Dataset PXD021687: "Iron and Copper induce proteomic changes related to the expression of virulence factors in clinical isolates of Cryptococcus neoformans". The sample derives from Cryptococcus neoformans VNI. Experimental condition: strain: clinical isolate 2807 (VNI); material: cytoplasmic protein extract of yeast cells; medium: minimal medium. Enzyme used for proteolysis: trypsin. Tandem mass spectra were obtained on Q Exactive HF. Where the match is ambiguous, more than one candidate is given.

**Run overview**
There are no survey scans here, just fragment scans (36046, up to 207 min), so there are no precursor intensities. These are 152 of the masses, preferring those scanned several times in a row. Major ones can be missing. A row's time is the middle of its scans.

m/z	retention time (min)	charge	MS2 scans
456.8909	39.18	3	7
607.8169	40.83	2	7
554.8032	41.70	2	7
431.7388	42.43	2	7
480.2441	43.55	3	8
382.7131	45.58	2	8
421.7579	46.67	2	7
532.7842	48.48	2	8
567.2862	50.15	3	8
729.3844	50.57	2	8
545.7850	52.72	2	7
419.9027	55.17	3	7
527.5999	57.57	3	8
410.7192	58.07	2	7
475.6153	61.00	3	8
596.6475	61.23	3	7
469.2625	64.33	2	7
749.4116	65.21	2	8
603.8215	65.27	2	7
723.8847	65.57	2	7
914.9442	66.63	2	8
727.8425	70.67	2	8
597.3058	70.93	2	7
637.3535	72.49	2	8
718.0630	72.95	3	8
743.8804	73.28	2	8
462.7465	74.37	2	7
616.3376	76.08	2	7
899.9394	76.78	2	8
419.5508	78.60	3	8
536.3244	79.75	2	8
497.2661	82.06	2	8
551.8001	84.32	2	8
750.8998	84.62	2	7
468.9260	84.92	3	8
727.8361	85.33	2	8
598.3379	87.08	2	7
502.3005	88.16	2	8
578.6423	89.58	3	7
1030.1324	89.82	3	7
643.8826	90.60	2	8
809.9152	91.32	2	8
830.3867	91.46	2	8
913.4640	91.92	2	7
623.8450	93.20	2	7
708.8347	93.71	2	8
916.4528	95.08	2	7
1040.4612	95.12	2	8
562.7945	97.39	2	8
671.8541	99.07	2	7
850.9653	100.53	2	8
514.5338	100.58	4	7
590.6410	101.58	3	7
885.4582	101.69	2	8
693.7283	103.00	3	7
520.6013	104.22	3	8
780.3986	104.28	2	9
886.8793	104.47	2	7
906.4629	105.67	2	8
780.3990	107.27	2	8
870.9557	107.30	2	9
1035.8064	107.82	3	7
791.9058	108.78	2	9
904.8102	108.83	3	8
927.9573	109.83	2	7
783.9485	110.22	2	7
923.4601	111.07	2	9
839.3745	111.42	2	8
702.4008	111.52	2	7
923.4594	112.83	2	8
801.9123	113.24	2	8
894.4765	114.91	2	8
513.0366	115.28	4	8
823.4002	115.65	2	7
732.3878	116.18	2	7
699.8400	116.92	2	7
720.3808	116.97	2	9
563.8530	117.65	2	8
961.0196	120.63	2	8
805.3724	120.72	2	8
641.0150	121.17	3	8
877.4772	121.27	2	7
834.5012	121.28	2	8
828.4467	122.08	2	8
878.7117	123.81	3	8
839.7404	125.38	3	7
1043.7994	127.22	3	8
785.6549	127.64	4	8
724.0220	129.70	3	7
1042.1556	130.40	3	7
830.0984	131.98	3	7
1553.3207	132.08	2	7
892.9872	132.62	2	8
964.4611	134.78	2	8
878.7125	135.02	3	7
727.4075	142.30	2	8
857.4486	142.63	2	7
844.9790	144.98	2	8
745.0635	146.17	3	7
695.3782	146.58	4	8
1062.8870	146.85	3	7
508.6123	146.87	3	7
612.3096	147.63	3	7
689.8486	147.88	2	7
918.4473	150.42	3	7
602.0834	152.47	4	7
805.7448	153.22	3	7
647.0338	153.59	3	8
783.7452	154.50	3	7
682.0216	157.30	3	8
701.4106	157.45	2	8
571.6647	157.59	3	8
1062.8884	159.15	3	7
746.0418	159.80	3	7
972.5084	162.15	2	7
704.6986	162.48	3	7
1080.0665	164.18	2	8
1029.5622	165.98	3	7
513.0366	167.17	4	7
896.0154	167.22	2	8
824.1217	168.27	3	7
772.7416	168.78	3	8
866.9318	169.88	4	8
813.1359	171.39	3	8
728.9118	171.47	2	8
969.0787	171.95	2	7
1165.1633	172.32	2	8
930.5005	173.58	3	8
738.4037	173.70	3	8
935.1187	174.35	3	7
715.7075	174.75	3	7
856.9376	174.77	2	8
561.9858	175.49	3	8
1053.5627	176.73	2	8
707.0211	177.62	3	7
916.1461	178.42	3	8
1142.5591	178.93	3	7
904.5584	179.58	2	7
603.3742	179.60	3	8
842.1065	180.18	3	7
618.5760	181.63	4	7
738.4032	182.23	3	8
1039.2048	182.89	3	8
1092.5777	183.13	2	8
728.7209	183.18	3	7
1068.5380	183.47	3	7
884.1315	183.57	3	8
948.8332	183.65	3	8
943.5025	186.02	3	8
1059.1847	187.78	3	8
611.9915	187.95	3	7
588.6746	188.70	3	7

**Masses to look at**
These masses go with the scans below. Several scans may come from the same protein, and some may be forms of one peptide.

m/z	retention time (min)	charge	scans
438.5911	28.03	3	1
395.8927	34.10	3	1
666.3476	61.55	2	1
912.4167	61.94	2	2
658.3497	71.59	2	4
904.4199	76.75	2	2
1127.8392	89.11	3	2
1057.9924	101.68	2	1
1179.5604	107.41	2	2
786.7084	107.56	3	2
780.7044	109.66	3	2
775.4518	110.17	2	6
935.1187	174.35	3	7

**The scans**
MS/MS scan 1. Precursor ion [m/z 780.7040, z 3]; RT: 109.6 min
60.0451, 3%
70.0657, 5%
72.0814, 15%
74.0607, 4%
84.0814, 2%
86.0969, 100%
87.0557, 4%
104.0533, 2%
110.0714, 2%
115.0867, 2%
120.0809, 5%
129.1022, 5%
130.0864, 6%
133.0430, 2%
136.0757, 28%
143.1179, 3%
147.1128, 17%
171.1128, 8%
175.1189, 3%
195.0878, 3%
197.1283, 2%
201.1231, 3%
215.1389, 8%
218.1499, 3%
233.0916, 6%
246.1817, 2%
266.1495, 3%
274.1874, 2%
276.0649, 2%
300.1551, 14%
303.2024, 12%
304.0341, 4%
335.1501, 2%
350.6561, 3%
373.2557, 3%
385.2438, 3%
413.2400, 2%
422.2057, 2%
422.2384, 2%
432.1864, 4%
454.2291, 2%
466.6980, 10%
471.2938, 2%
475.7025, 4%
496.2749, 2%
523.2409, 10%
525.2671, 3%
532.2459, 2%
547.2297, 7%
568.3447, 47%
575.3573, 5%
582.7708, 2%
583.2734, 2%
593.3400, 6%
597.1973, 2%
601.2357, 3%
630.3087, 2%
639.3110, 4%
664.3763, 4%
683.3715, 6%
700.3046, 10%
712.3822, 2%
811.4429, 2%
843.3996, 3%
Peptide: HGGADYVYSLLTGYC[+57.0215]DPPAGVK
Probability: 0.99
Annotation:
m/z 60.0451: immonium S
m/z 70.0657: immonium P
m/z 72.0814: immonium V
m/z 74.0607: y1(2+)
m/z 84.0814: immonium K-17
m/z 86.0969: immonium L/I
m/z 110.0714: immonium H
m/z 129.1022: y1-18
m/z 130.0864: y1-17
m/z 133.0430: immonium C(cam)
m/z 136.0757: immonium Y
m/z 147.1128: y1
m/z 195.0878: b2
m/z 197.1283: int(LT-18)
m/z 201.1231: int(SL)
m/z 215.1389: int(LT)
m/z 246.1817: y2
m/z 266.1495: int(PPA)
m/z 276.0649: int(C[+57.0215]D)
m/z 303.2024: y3
m/z 350.6561: b7(2+)
m/z 385.2438: int(LLTG)
m/z 422.2057: y8(2+)
m/z 422.2384: int(PPAGV)
m/z 432.1864: b8(2+)
m/z 466.6980: b9-18(2+)
m/z 471.2938: y5
m/z 475.7025: b9(2+)
m/z 523.2409: b10-18(2+)
m/z 532.2459: b10(2+)
m/z 568.3447: y6
m/z 582.7708: y11(2+)
m/z 583.2734: y11(2+)+i
m/z 601.2357: b6
m/z 630.3087: b12-18(2+)
m/z 639.3110: b12(2+)
m/z 683.3715: y7
m/z 700.3046: b7
m/z 843.3996: y8

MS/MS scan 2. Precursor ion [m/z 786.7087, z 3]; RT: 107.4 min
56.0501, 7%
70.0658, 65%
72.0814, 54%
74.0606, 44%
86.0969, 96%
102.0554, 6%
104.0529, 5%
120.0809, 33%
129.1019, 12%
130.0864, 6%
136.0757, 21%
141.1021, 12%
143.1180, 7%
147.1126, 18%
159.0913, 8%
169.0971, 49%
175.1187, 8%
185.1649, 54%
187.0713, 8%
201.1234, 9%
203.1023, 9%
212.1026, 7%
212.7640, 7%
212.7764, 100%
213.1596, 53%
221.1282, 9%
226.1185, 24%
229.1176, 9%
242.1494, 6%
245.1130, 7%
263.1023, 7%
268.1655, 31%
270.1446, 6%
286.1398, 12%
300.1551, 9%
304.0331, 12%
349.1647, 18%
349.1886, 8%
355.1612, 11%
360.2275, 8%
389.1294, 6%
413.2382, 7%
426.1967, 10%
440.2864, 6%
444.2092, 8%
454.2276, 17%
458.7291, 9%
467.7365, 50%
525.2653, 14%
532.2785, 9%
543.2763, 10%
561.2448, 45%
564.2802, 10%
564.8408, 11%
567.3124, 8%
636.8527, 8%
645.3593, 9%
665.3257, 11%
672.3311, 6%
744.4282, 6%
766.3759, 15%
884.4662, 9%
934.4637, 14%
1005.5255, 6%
Peptide: VLFDGLVEYDDGTPATTSQMAK
Probability: 0.99
Annotation:
m/z 70.0658: immonium P
m/z 72.0814: immonium V
m/z 74.0606: y1(2+)
m/z 86.0969: immonium L/I
m/z 102.0554: immonium E
m/z 104.0529: immonium M
m/z 120.0809: immonium F
m/z 129.1019: y1-18
m/z 130.0864: y1-17
m/z 136.0757: immonium Y
m/z 141.1021: int(PA-28)
m/z 147.1126: y1
m/z 169.0971: int(PA)
m/z 185.1649: a2
m/z 201.1234: y2-17
m/z 203.1023: int(TT)
m/z 213.1596: b2
m/z 229.1176: int(VE)
m/z 263.1023: int(FD)
m/z 270.1446: int(TPA)
m/z 286.1398: int(DGL)
m/z 349.1886: y3
m/z 360.2275: b3
m/z 389.1294: int(DDGT)
m/z 458.7291: y9-18(2+)
m/z 467.7365: y9(2+)
m/z 532.2785: b5
m/z 564.2802: y5
m/z 645.3593: b6
m/z 665.3257: y6
m/z 744.4282: b7
m/z 766.3759: y7
m/z 934.4637: y9

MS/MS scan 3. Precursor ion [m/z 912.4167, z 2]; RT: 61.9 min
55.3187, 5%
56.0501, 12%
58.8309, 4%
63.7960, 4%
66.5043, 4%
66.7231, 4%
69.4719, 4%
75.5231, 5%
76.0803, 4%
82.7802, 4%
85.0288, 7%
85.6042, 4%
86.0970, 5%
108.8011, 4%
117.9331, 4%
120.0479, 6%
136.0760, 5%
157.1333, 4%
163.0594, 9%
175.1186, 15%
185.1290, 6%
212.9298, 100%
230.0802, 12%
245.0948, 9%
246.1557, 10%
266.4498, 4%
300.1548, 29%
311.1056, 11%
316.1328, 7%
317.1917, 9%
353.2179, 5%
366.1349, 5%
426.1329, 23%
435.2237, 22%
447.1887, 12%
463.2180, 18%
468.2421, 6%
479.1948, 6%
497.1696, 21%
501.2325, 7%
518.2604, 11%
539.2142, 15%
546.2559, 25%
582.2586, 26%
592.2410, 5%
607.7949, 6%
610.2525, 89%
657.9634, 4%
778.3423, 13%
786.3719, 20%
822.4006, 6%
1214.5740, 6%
Peptide: LADYM[+15.9949]PAPYPNEEAAR
Probability: 0.99
Annotation:
m/z 86.0970: immonium L/I
m/z 136.0760: immonium Y
m/z 157.1333: a2
m/z 175.1186: y1
m/z 185.1290: b2
m/z 246.1557: y2
m/z 300.1548: b3
m/z 316.1328: int(M[+15.9949]PA)
m/z 317.1917: y3
m/z 426.1329: int(DYM[+15.9949])
m/z 435.2237: a4
m/z 463.2180: b4
m/z 479.1948: int(YM[+15.9949]PA)
m/z 497.1696: int(ADYM[+15.9949])
m/z 546.2559: b5-64
m/z 582.2586: a5
m/z 592.2410: b5-18
m/z 607.7949: y11(2+)
m/z 610.2525: b5
m/z 778.3423: b7
m/z 786.3719: y7
m/z 1214.5740: y11

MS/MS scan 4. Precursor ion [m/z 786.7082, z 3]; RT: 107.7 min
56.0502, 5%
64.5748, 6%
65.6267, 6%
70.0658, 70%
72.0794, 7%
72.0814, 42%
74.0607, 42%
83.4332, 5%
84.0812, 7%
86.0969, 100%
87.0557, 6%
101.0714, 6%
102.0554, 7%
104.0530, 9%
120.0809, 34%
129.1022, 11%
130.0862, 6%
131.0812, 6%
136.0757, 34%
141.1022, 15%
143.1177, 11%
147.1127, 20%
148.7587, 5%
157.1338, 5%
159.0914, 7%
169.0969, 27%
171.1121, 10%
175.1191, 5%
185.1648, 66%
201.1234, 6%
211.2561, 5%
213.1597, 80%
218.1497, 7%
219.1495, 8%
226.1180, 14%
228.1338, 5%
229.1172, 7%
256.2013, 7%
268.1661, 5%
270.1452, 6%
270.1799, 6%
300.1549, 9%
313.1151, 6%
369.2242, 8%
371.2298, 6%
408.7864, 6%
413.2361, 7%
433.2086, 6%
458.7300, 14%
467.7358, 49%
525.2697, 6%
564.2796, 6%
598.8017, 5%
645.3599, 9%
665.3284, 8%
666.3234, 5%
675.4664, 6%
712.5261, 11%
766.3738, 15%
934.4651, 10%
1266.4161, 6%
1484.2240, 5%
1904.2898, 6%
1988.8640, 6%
The same precursor as scan 2 and at about the same time. Recurring here: scan 2's b6, y1, y1(2+), y5, y6, y7, y9 and y9(2+).
Peptide: VLFDGLVEYDDGTPATTSQMAK
Probability: 0.90
Annotation:
m/z 70.0658: immonium P
m/z 72.0814: immonium V
m/z 74.0607: y1(2+)
m/z 84.0812: immonium K-17
m/z 86.0969: immonium L/I
m/z 101.0714: immonium Q
m/z 102.0554: immonium E
m/z 104.0530: immonium M
m/z 120.0809: immonium F
m/z 129.1022: y1-18
m/z 130.0862: y1-17
m/z 136.0757: immonium Y
m/z 141.1022: int(PA-28)
m/z 143.1177: int(GL-28)
m/z 147.1127: y1
m/z 169.0969: int(PA)
m/z 171.1121: int(GL)
m/z 185.1648: a2
m/z 201.1234: y2-17
m/z 213.1597: b2
m/z 218.1497: y2
m/z 229.1172: int(VE)
m/z 270.1452: int(TPA)
m/z 270.1799: int(GLV)
m/z 433.2086: int(LFDG)
m/z 458.7300: y9-18(2+)
m/z 467.7358: y9(2+)
m/z 564.2796: y5
m/z 645.3599: b6
m/z 665.3284: y6
m/z 766.3738: y7
m/z 934.4651: y9

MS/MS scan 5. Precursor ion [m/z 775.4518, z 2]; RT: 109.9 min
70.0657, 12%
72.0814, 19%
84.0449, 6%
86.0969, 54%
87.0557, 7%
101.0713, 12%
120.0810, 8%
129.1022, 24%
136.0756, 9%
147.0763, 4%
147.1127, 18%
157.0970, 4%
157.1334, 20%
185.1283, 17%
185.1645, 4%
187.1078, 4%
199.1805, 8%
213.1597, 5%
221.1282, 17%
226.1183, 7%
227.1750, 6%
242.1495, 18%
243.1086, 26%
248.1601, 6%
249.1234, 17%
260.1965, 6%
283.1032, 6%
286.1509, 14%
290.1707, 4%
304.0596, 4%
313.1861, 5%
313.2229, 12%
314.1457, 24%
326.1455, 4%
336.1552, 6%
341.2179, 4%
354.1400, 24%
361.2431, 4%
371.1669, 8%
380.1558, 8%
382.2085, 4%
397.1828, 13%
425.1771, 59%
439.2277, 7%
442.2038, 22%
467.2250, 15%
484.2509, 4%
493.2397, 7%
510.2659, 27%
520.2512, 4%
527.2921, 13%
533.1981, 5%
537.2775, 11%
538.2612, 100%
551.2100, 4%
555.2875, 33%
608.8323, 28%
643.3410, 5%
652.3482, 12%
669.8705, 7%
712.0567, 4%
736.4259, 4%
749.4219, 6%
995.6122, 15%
Peptide: AGNAGALPPDLSLIIK
Probability: 0.99
Annotation:
m/z 70.0657: immonium P
m/z 86.0969: immonium L/I
m/z 87.0557: immonium N
m/z 101.0713: a2
m/z 129.1022: y1-18
m/z 147.1127: y1
m/z 157.1334: int(AL-28)
m/z 185.1283: int(AL)
m/z 199.1805: int(LI-28)
m/z 227.1750: int(LI)
m/z 242.1495: int(GAL)
m/z 243.1086: b3
m/z 260.1965: y2
m/z 286.1509: a4
m/z 313.1861: int(AGAL)
m/z 314.1457: b4
m/z 354.1400: b5-17
m/z 371.1669: b5
m/z 425.1771: b6-17
m/z 442.2038: b6
m/z 527.2921: a7
m/z 537.2775: b7-18
m/z 538.2612: b7-17
m/z 555.2875: b7
m/z 995.6122: y9

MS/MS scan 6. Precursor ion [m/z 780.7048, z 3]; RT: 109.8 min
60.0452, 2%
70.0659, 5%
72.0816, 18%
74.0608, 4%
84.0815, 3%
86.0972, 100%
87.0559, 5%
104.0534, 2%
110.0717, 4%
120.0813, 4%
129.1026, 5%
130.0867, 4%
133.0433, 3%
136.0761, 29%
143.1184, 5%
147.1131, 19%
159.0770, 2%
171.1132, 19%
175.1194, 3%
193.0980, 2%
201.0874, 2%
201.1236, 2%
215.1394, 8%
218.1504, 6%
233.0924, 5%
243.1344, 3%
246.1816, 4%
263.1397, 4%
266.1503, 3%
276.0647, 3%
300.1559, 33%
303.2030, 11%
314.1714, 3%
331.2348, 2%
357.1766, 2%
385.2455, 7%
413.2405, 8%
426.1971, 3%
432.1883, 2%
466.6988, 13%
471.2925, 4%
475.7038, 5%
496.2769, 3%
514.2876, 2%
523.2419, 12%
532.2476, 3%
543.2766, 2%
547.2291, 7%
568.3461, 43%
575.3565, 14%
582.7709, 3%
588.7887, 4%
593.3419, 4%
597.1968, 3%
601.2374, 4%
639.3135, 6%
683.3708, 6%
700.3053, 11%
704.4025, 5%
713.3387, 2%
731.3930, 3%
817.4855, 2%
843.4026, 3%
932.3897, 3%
The same precursor as scan 1 and at about the same time. The peaks in common include scan 1's y1(2+), y2, y3, y5, y6, y7, y8 and y11(2+).
Peptide: HGGADYVYSLLTGYC[+57.0215]DPPAGVK
Probability: 0.99
Annotation:
m/z 60.0452: immonium S
m/z 70.0659: immonium P
m/z 72.0816: immonium V
m/z 74.0608: y1(2+)
m/z 84.0815: immonium K-17
m/z 86.0972: immonium L/I
m/z 110.0717: immonium H
m/z 129.1026: y1-18
m/z 130.0867: y1-17
m/z 133.0433: immonium C(cam)
m/z 136.0761: immonium Y
m/z 147.1131: y1
m/z 159.0770: int(TG)
m/z 201.1236: int(SL)
m/z 215.1394: int(LT)
m/z 246.1816: y2
m/z 263.1397: int(YV)
m/z 266.1503: int(PPA)
m/z 276.0647: int(C[+57.0215]D)
m/z 303.2030: y3
m/z 385.2455: int(LLTG)
m/z 432.1883: b8(2+)
m/z 466.6988: b9-18(2+)
m/z 471.2925: y5
m/z 475.7038: b9(2+)
m/z 523.2419: b10-18(2+)
m/z 532.2476: b10(2+)
m/z 568.3461: y6
m/z 582.7709: y11(2+)
m/z 588.7887: b11(2+)
m/z 601.2374: b6
m/z 639.3135: b12(2+)
m/z 683.3708: y7
m/z 700.3053: b7
m/z 843.4026: y8
m/z 932.3897: b9-18

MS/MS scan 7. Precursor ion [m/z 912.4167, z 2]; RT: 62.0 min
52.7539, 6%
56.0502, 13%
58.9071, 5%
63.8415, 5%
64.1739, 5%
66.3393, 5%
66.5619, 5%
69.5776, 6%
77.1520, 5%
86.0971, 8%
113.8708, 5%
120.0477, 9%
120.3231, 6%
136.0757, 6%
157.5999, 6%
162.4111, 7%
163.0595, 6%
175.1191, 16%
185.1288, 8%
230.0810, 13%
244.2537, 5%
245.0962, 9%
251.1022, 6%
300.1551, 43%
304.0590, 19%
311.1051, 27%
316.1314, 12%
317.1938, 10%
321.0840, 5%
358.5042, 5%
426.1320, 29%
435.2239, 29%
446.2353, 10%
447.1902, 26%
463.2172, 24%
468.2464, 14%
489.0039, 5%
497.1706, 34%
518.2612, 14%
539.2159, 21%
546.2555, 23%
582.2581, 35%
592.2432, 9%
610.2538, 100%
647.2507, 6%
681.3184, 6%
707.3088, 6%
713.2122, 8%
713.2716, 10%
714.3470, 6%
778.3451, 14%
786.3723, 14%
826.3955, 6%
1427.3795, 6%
Same precursor as scan 3 and at about the same time. Recurring here: that scan's b2, b3, b4, b5, b7, y1, y3 and y7.
Peptide: LADYM[+15.9949]PAPYPNEEAAR
Probability: 0.99
Annotation:
m/z 86.0971: immonium L/I
m/z 136.0757: immonium Y
m/z 175.1191: y1
m/z 185.1288: b2
m/z 300.1551: b3
m/z 316.1314: int(M[+15.9949]PA)
m/z 317.1938: y3
m/z 426.1320: int(DYM[+15.9949])
m/z 435.2239: a4
m/z 446.2353: y4
m/z 463.2172: b4
m/z 497.1706: int(ADYM[+15.9949])
m/z 546.2555: b5-64
m/z 582.2581: a5
m/z 592.2432: b5-18
m/z 610.2538: b5
m/z 681.3184: y12(2+)
m/z 707.3088: b6
m/z 714.3470: b7-64
m/z 778.3451: b7
m/z 786.3723: y7

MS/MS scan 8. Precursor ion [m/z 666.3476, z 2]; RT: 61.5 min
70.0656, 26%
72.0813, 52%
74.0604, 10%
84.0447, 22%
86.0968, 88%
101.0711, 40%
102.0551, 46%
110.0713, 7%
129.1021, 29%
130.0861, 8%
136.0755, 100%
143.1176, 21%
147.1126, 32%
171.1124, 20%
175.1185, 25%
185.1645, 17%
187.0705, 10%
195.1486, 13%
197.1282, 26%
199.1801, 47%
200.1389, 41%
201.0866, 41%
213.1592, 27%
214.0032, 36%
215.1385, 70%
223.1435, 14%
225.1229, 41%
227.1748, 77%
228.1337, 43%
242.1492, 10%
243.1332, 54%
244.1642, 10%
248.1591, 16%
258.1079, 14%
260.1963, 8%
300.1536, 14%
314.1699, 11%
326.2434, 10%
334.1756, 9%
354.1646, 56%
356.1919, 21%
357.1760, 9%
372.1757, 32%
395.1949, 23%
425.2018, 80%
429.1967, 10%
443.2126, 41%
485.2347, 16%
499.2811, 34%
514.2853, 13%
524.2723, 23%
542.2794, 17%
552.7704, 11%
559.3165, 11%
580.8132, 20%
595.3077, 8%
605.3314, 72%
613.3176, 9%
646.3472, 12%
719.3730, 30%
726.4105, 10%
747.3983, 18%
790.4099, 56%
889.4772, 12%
Peptide: ELEAVANPIM[+15.9949]TK
Probability: 0.99
Annotation:
m/z 70.0656: immonium P
m/z 72.0813: immonium V
m/z 74.0604: immonium T
m/z 84.0447: immonium E-18
m/z 86.0968: immonium L/I
m/z 102.0551: a1
m/z 129.1021: y1-18
m/z 130.0861: y1-17
m/z 143.1176: int(AV-28)
m/z 147.1126: y1
m/z 171.1124: int(AV)
m/z 201.0866: int(EA)
m/z 215.1385: a2
m/z 225.1229: b2-18
m/z 242.1492: int(AVA)
m/z 243.1332: b2
m/z 248.1591: y2
m/z 300.1536: int(EAV)
m/z 314.1699: int(LEA)
m/z 354.1646: b3-18
m/z 356.1919: int(AVAN)
m/z 372.1757: b3
m/z 395.1949: y3
m/z 425.2018: b4-18
m/z 443.2126: b4
m/z 514.2853: a5
m/z 524.2723: b5-18
m/z 542.2794: b5
m/z 595.3077: b6-18
m/z 605.3314: y5
m/z 613.3176: b6
m/z 719.3730: y6
m/z 726.4105: y7-64
m/z 790.4099: y7
m/z 889.4772: y8

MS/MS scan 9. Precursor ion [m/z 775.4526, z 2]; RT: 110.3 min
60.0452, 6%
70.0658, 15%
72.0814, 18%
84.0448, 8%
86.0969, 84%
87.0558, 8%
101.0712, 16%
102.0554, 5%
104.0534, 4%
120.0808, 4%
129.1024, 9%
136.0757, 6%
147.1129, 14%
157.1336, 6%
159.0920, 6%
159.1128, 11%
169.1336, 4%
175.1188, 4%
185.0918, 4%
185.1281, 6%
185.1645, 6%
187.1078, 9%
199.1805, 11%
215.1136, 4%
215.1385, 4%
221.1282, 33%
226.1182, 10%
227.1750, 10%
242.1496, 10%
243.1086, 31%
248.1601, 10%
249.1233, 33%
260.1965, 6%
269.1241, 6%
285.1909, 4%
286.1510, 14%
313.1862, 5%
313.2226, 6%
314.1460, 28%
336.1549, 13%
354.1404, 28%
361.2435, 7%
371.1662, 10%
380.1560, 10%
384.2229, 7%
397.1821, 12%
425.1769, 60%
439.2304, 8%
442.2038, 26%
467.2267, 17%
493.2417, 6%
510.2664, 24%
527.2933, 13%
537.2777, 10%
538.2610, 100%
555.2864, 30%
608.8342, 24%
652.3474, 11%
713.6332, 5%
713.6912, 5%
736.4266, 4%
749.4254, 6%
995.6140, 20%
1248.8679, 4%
Same precursor as scan 5 and at about the same time. Shared peaks include that scan's b3, b4, b5, b6, b7, y1, y2 and y9.
Peptide: AGNAGALPPDLSLIIK
Probability: 0.99
Annotation:
m/z 60.0452: immonium S
m/z 70.0658: immonium P
m/z 86.0969: immonium L/I
m/z 87.0558: immonium N
m/z 101.0712: a2
m/z 129.1024: y1-18
m/z 147.1129: y1
m/z 157.1336: int(AL-28)
m/z 185.1281: int(AL)
m/z 199.1805: int(LI-28)
m/z 215.1136: a3
m/z 227.1750: int(LI)
m/z 242.1496: int(GAL)
m/z 243.1086: b3
m/z 260.1965: y2
m/z 286.1510: a4
m/z 313.1862: int(AGAL)
m/z 314.1460: b4
m/z 354.1404: b5-17
m/z 371.1662: b5
m/z 425.1769: b6-17
m/z 442.2038: b6
m/z 527.2933: a7
m/z 537.2777: b7-18
m/z 538.2610: b7-17
m/z 555.2864: b7
m/z 652.3474: b8
m/z 995.6140: y9

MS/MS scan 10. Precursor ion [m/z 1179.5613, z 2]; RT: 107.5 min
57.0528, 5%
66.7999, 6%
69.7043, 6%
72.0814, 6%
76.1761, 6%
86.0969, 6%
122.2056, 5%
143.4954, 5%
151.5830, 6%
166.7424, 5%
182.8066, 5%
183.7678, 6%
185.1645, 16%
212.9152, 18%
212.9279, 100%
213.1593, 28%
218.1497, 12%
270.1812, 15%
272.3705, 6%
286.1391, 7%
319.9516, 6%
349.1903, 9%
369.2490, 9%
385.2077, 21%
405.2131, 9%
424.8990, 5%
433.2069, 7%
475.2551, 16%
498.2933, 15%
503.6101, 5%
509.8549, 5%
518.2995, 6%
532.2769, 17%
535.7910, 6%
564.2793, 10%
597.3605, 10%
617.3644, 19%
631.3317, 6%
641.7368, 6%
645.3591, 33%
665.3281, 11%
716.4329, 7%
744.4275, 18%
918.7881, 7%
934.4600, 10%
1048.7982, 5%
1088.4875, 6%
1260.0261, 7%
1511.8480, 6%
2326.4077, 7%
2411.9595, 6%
Same neutral mass as scan 2, in a different charge state and at about the same time. The peaks in common include scan 2's b2, b5, b6, b7, y3, y5, y6 and y9.
Peptide: VLFDGLVEYDDGTPATTSQMAK
Probability: 0.90
Annotation:
m/z 72.0814: immonium V
m/z 86.0969: immonium L/I
m/z 185.1645: a2
m/z 213.1593: b2
m/z 218.1497: y2
m/z 270.1812: int(GLV)
m/z 286.1391: int(DGL)
m/z 349.1903: y3
m/z 385.2077: int(DGLV)
m/z 433.2069: int(LFDG)
m/z 475.2551: b4
m/z 532.2769: b5
m/z 564.2793: y5
m/z 617.3644: a6
m/z 645.3591: b6
m/z 665.3281: y6
m/z 716.4329: a7
m/z 744.4275: b7
m/z 934.4600: y9

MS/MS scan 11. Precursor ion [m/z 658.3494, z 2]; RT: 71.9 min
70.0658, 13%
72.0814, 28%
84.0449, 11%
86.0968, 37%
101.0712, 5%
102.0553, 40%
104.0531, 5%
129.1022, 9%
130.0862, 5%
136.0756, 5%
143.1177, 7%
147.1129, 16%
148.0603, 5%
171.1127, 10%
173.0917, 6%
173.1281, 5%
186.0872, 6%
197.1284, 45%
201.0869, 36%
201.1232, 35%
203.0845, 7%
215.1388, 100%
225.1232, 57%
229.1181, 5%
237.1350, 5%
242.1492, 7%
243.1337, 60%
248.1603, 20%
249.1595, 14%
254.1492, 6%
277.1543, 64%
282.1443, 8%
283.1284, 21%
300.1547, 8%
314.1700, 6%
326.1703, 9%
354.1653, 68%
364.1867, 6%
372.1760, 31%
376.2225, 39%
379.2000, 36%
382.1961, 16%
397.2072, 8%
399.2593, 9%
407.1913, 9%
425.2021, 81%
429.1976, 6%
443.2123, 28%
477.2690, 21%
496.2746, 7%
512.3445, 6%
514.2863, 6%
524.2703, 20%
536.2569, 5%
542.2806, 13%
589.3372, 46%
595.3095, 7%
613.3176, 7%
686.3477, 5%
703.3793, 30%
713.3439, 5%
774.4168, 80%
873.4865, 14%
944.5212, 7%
Relative to scan 8, the neutral mass is about 16.00 Da lighter. The peaks in common include scan 8's b2, b3, b4, b5, b6, y1 and y2. Moved by the same mass: scan 8's y3 to 379.2000, y5 to 589.3372, y6 to 703.3793, y7 to 774.4168, y8 to 873.4865.
Peptide: ELEAVANPIMTK
Probability: 0.99
Annotation:
m/z 70.0658: immonium P
m/z 72.0814: immonium V
m/z 84.0449: immonium E-18
m/z 86.0968: immonium L/I
m/z 102.0553: a1
m/z 104.0531: immonium M
m/z 129.1022: y1-18
m/z 130.0862: y1-17
m/z 143.1177: int(AV-28)
m/z 147.1129: y1
m/z 171.1127: int(AV)
m/z 173.0917: int(EA-28)
m/z 186.0872: int(AN)
m/z 201.0869: int(EA)
m/z 215.1388: a2
m/z 225.1232: b2-18
m/z 242.1492: int(AVA)
m/z 243.1337: b2
m/z 248.1603: y2
m/z 282.1443: int(EAV-18)
m/z 300.1547: int(EAV)
m/z 314.1700: int(LEA)
m/z 354.1653: b3-18
m/z 372.1760: b3
m/z 379.2000: y3
m/z 425.2021: b4-18
m/z 443.2123: b4
m/z 514.2863: a5
m/z 524.2703: b5-18
m/z 542.2806: b5
m/z 589.3372: y5
m/z 595.3095: b6-18
m/z 613.3176: b6
m/z 686.3477: y6-17
m/z 703.3793: y6
m/z 774.4168: y7
m/z 873.4865: y8
m/z 944.5212: y9

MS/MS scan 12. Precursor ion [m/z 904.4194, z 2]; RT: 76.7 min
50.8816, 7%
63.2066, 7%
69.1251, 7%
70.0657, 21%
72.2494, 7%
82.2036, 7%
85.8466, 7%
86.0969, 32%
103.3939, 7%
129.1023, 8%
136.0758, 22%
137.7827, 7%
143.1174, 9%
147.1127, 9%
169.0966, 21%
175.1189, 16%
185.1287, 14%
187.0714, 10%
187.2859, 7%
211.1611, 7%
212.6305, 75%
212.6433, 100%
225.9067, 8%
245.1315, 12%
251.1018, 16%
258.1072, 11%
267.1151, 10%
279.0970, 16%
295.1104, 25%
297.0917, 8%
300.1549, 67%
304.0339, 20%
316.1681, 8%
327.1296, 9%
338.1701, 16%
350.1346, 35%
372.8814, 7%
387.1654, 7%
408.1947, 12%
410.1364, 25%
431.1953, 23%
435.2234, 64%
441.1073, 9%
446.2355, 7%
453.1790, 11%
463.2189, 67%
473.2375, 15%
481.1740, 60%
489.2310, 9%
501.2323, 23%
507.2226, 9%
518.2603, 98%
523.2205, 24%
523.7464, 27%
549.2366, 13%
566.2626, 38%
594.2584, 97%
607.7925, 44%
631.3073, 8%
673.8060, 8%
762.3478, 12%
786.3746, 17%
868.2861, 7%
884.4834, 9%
Compared with scan 3, the neutral mass is about 15.99 Da lighter. Shared peaks include scan 3's b2, b3, b4, y1, y7 and y11(2+). Shifted by that mass: scan 3's b5 to 594.2584, b7 to 762.3478.
Peptide: LADYMPAPYPNEEAAR
Probability: 0.99
Annotation:
m/z 70.0657: immonium P
m/z 86.0969: immonium L/I
m/z 136.0758: immonium Y
m/z 175.1189: y1
m/z 185.1287: b2
m/z 300.1549: b3
m/z 350.1346: int(ADY)
m/z 410.1364: int(DYM)
m/z 435.2234: a4
m/z 446.2355: y4
m/z 463.2189: b4
m/z 481.1740: int(ADYM)
m/z 523.7464: y9(2+)
m/z 566.2626: a5
m/z 594.2584: b5
m/z 607.7925: y11(2+)
m/z 762.3478: b7
m/z 786.3746: y7

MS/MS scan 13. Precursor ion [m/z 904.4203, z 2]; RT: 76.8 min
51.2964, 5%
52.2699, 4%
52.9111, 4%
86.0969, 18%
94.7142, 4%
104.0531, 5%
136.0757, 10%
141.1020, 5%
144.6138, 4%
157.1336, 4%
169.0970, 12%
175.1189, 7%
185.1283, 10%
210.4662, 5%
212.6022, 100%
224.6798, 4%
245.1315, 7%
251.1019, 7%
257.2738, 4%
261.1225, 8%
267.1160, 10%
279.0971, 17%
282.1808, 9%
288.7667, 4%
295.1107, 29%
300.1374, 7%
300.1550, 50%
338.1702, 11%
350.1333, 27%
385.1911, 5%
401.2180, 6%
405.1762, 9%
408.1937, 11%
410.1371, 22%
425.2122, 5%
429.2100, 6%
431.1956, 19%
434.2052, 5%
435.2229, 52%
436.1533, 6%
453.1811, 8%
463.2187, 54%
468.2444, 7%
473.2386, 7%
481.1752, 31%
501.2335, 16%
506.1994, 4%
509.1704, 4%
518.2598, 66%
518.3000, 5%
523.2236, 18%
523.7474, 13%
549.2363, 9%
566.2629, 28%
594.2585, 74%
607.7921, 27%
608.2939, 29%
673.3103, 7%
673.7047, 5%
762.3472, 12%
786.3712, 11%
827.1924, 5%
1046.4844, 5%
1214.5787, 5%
The same precursor as scan 12 and at about the same time. The peaks in common include scan 12's b3, b4, b5, b7, y1, y7, y9(2+) and y11(2+).
Peptide: LADYMPAPYPNEEAAR
Probability: 0.90
Annotation:
m/z 86.0969: immonium L/I
m/z 104.0531: immonium M
m/z 136.0757: immonium Y
m/z 157.1336: a2
m/z 175.1189: y1
m/z 185.1283: b2
m/z 300.1374: int(MPA)
m/z 300.1550: b3
m/z 350.1333: int(ADY)
m/z 410.1371: int(DYM)
m/z 429.2100: y4-17
m/z 435.2229: a4
m/z 463.2187: b4
m/z 481.1752: int(ADYM)
m/z 523.7474: y9(2+)
m/z 566.2629: a5
m/z 594.2585: b5
m/z 607.7921: y11(2+)
m/z 608.2939: y11(2+)+i
m/z 673.3103: y12(2+)
m/z 762.3472: b7
m/z 786.3712: y7
m/z 1046.4844: y9
m/z 1214.5787: y11

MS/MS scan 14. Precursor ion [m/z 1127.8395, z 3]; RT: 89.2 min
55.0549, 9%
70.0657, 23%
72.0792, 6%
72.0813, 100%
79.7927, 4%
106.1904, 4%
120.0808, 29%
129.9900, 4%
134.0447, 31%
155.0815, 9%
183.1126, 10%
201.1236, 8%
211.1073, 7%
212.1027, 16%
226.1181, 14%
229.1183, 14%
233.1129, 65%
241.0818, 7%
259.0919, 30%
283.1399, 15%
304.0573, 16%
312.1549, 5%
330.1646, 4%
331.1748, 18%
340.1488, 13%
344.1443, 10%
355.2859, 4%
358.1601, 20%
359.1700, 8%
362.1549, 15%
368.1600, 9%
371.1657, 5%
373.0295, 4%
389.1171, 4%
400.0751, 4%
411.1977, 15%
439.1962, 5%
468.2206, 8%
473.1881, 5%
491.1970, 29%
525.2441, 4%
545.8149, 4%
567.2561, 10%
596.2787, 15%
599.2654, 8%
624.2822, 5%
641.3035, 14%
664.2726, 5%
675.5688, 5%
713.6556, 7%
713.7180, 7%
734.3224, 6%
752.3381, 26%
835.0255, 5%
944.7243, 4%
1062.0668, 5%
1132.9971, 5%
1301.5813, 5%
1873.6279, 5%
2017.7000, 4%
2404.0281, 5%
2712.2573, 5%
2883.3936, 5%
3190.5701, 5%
Peptide: FYGAQGGAPGGAPGGFPGAGGAGGAPAHEEGPSVEEVD
Probability: 0.60
Annotation:
m/z 70.0657: immonium P
m/z 72.0813: immonium V
m/z 120.0808: immonium F
m/z 134.0447: y1
m/z 155.0815: int(PG)
m/z 201.1236: int(VE-28)
m/z 211.1073: int(VE-18)
m/z 212.1027: int(PGG)
m/z 226.1181: int(GAP)
m/z 229.1183: int(VE)
m/z 233.1129: y2
m/z 241.0818: int(EE-18)
m/z 259.0919: int(EE)
m/z 283.1399: int(GGAP)
m/z 340.1488: int(VEE-18)
m/z 344.1443: y3-18
m/z 358.1601: int(VEE)
m/z 359.1700: int(PGGF)
m/z 362.1549: y3
m/z 368.1600: b3
m/z 411.1977: int(PGAGGA)
m/z 439.1962: b4
m/z 473.1881: y4-18
m/z 491.1970: y4
m/z 567.2561: b5
m/z 596.2787: a6
m/z 624.2822: b6
m/z 664.2726: b7-17
m/z 734.3224: b8-18
m/z 752.3381: b8

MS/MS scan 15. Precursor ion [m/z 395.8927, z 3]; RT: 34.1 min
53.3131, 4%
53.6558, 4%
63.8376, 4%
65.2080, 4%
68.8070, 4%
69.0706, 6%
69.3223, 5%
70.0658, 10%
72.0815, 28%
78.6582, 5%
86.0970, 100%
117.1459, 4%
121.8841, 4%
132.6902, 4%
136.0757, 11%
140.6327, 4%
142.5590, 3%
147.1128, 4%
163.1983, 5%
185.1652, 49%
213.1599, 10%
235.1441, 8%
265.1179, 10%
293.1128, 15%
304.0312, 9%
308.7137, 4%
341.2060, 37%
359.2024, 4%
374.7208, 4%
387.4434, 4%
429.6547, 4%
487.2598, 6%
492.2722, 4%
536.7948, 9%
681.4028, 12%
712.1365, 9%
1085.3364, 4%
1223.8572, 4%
Peptide: IVYEPPKPSR
Probability: 0.90
Annotation:
m/z 70.0658: immonium P
m/z 72.0815: immonium V
m/z 86.0970: immonium L/I
m/z 136.0757: immonium Y
m/z 185.1652: a2
m/z 213.1599: b2
m/z 235.1441: y4-18(2+)
m/z 265.1179: int(YE-28)
m/z 293.1128: int(YE)
m/z 341.2060: y6(2+)
m/z 359.2024: y3
m/z 487.2598: y8(2+)
m/z 536.7948: y9(2+)
m/z 681.4028: y6

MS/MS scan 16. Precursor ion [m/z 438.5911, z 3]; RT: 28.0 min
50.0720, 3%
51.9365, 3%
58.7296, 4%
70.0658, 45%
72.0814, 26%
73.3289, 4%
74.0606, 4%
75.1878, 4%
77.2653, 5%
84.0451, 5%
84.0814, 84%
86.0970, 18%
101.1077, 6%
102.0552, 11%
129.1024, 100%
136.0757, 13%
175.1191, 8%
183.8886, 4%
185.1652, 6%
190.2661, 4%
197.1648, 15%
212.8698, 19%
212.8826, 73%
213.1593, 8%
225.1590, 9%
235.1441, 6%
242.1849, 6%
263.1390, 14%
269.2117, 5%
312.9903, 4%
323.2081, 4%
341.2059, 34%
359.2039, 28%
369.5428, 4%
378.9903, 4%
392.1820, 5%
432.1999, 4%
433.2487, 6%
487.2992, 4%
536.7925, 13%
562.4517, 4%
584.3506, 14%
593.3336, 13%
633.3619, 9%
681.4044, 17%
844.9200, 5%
Compared with scan 15, this peptide measures about 128.10 Da heavier. Recurring here: scan 15's y3, y6, y6(2+) and y9(2+).
Peptide: KIVYEPPKPSR
Probability: 0.99
Annotation:
m/z 70.0658: immonium P
m/z 72.0814: immonium V
m/z 84.0451: immonium E-18
m/z 84.0814: immonium K-17
m/z 86.0970: immonium L/I
m/z 101.1077: a1
m/z 102.0552: immonium E
m/z 136.0757: immonium Y
m/z 175.1191: y1
m/z 225.1590: b2-17
m/z 242.1849: b2
m/z 323.2081: int(PPK)
m/z 341.2059: y6(2+)
m/z 359.2039: y3
m/z 392.1820: int(VYE)
m/z 487.2992: y4
m/z 536.7925: y9(2+)
m/z 584.3506: y5
m/z 593.3336: y10(2+)
m/z 633.3619: b5
m/z 681.4044: y6

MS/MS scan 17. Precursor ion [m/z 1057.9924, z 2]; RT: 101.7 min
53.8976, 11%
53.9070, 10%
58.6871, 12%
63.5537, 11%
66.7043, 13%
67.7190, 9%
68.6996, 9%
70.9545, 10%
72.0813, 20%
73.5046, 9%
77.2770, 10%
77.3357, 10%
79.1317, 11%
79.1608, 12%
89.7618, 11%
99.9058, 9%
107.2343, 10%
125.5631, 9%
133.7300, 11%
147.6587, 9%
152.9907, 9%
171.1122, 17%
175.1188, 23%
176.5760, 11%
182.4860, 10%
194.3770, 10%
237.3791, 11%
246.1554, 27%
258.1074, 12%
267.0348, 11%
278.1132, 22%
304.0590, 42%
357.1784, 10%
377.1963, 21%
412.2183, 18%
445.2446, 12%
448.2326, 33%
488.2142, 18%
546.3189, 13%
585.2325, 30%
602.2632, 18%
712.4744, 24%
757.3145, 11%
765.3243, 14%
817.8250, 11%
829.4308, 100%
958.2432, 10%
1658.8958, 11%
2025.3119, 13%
Peptide: VAEGMNYNPYFPGGGIAMAR
Probability: 0.99
Annotation:
m/z 72.0813: immonium V
m/z 171.1122: b2
m/z 175.1188: y1
m/z 246.1554: y2
m/z 258.1074: int(AEG)
m/z 278.1132: int(NY)
m/z 357.1784: b4
m/z 377.1963: y3
m/z 448.2326: y4
m/z 488.2142: b5
m/z 585.2325: b6-17
m/z 602.2632: b6
m/z 765.3243: b7
m/z 829.4308: y9

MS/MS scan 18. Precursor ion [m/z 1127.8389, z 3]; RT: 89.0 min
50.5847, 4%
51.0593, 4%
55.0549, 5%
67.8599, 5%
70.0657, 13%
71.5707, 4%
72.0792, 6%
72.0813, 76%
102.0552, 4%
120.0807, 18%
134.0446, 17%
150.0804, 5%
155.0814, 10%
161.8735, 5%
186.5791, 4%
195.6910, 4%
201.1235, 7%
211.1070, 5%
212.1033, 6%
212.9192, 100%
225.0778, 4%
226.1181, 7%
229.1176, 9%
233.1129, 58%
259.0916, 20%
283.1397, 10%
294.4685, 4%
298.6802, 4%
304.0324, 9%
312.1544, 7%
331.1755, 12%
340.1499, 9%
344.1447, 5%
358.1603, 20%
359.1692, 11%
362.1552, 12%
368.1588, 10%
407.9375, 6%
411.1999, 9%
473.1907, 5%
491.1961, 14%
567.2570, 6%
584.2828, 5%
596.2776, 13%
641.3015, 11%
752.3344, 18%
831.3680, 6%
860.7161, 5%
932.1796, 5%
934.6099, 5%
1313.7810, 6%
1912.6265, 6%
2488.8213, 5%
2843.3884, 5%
Peptide: FYGAQGGAPGGAPGGFPGAGGAGGAPAHEEGPSVEEVD
Probability: 0.60
Annotation:
m/z 70.0657: immonium P
m/z 72.0813: immonium V
m/z 102.0552: immonium E
m/z 120.0807: immonium F
m/z 134.0446: y1
m/z 155.0814: int(PG)
m/z 201.1235: int(VE-28)
m/z 211.1070: int(VE-18)
m/z 212.1033: int(PGG)
m/z 226.1181: int(GAP)
m/z 229.1176: int(VE)
m/z 233.1129: y2
m/z 259.0916: int(EE)
m/z 283.1397: a2
m/z 340.1499: int(VEE-18)
m/z 344.1447: y3-18
m/z 358.1603: int(VEE)
m/z 359.1692: int(PGGF)
m/z 362.1552: y3
m/z 368.1588: b3
m/z 411.1999: int(PGAGGA)
m/z 473.1907: y4-18
m/z 491.1961: y4
m/z 567.2570: b5
m/z 752.3344: b8
m/z 831.3680: y8

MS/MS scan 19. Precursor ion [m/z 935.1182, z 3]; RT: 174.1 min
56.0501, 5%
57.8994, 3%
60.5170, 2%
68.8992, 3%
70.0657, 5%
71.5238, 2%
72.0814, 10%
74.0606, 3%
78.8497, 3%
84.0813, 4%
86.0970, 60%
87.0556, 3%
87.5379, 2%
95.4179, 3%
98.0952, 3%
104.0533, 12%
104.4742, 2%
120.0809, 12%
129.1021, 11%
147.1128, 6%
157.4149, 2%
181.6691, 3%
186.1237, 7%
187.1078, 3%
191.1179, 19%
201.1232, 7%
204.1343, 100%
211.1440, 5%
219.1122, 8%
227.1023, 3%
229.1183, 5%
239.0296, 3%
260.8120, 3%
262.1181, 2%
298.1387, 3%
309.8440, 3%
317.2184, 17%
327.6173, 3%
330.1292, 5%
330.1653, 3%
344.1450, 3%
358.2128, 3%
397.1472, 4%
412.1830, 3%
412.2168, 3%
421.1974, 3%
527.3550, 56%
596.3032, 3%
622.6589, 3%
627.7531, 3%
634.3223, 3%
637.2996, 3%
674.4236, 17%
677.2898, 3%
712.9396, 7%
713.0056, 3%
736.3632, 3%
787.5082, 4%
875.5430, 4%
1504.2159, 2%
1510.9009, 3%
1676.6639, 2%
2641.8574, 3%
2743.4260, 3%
Peptide: no peptide assigned

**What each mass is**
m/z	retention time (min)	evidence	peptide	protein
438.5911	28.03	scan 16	KIVYEPPKPSR	quinol--cytochrome-c reductase (J9VUE0)
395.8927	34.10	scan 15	IVYEPPKPSR	quinol--cytochrome-c reductase (J9VUE0)
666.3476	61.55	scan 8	ELEAVANPIM[+15.9949]TK	SSA1
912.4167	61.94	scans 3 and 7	LADYM[+15.9949]PAPYPNEEAAR	quinol--cytochrome-c reductase (J9VUE0)
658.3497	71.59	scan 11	ELEAVANPIMTK	SSA1
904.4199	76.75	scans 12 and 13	LADYMPAPYPNEEAAR	quinol--cytochrome-c reductase (J9VUE0)
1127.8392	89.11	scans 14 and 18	FYGAQGGAPGGAPGGFPGAGGAGGAPAHEEGPSVEEVD (uncertain)	SSA1, if the peptide is right
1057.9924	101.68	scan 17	VAEGMNYNPYFPGGGIAMAR	quinol--cytochrome-c reductase (J9VUE0)
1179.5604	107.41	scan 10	VLFDGLVEYDDGTPATTSQMAK	quinol--cytochrome-c reductase (J9VUE0)
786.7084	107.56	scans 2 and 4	VLFDGLVEYDDGTPATTSQMAK	quinol--cytochrome-c reductase (J9VUE0)
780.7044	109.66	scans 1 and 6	HGGADYVYSLLTGYC[+57.0215]DPPAGVK	quinol--cytochrome-c reductase (J9VUE0)
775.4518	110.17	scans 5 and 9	AGNAGALPPDLSLIIK	quinol--cytochrome-c reductase (J9VUE0)
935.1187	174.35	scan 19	unassigned	-

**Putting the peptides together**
- Scans 1, 2, 3, 4, 5, 6, 7, 9, 10, 12, 13, 15, 16 and 17: 7 peptides of quinol--cytochrome-c reductase (CNAG_05909, J9VUE0). These scans cover residues 158-189, 192-255 and 305-315 of its 319 residues.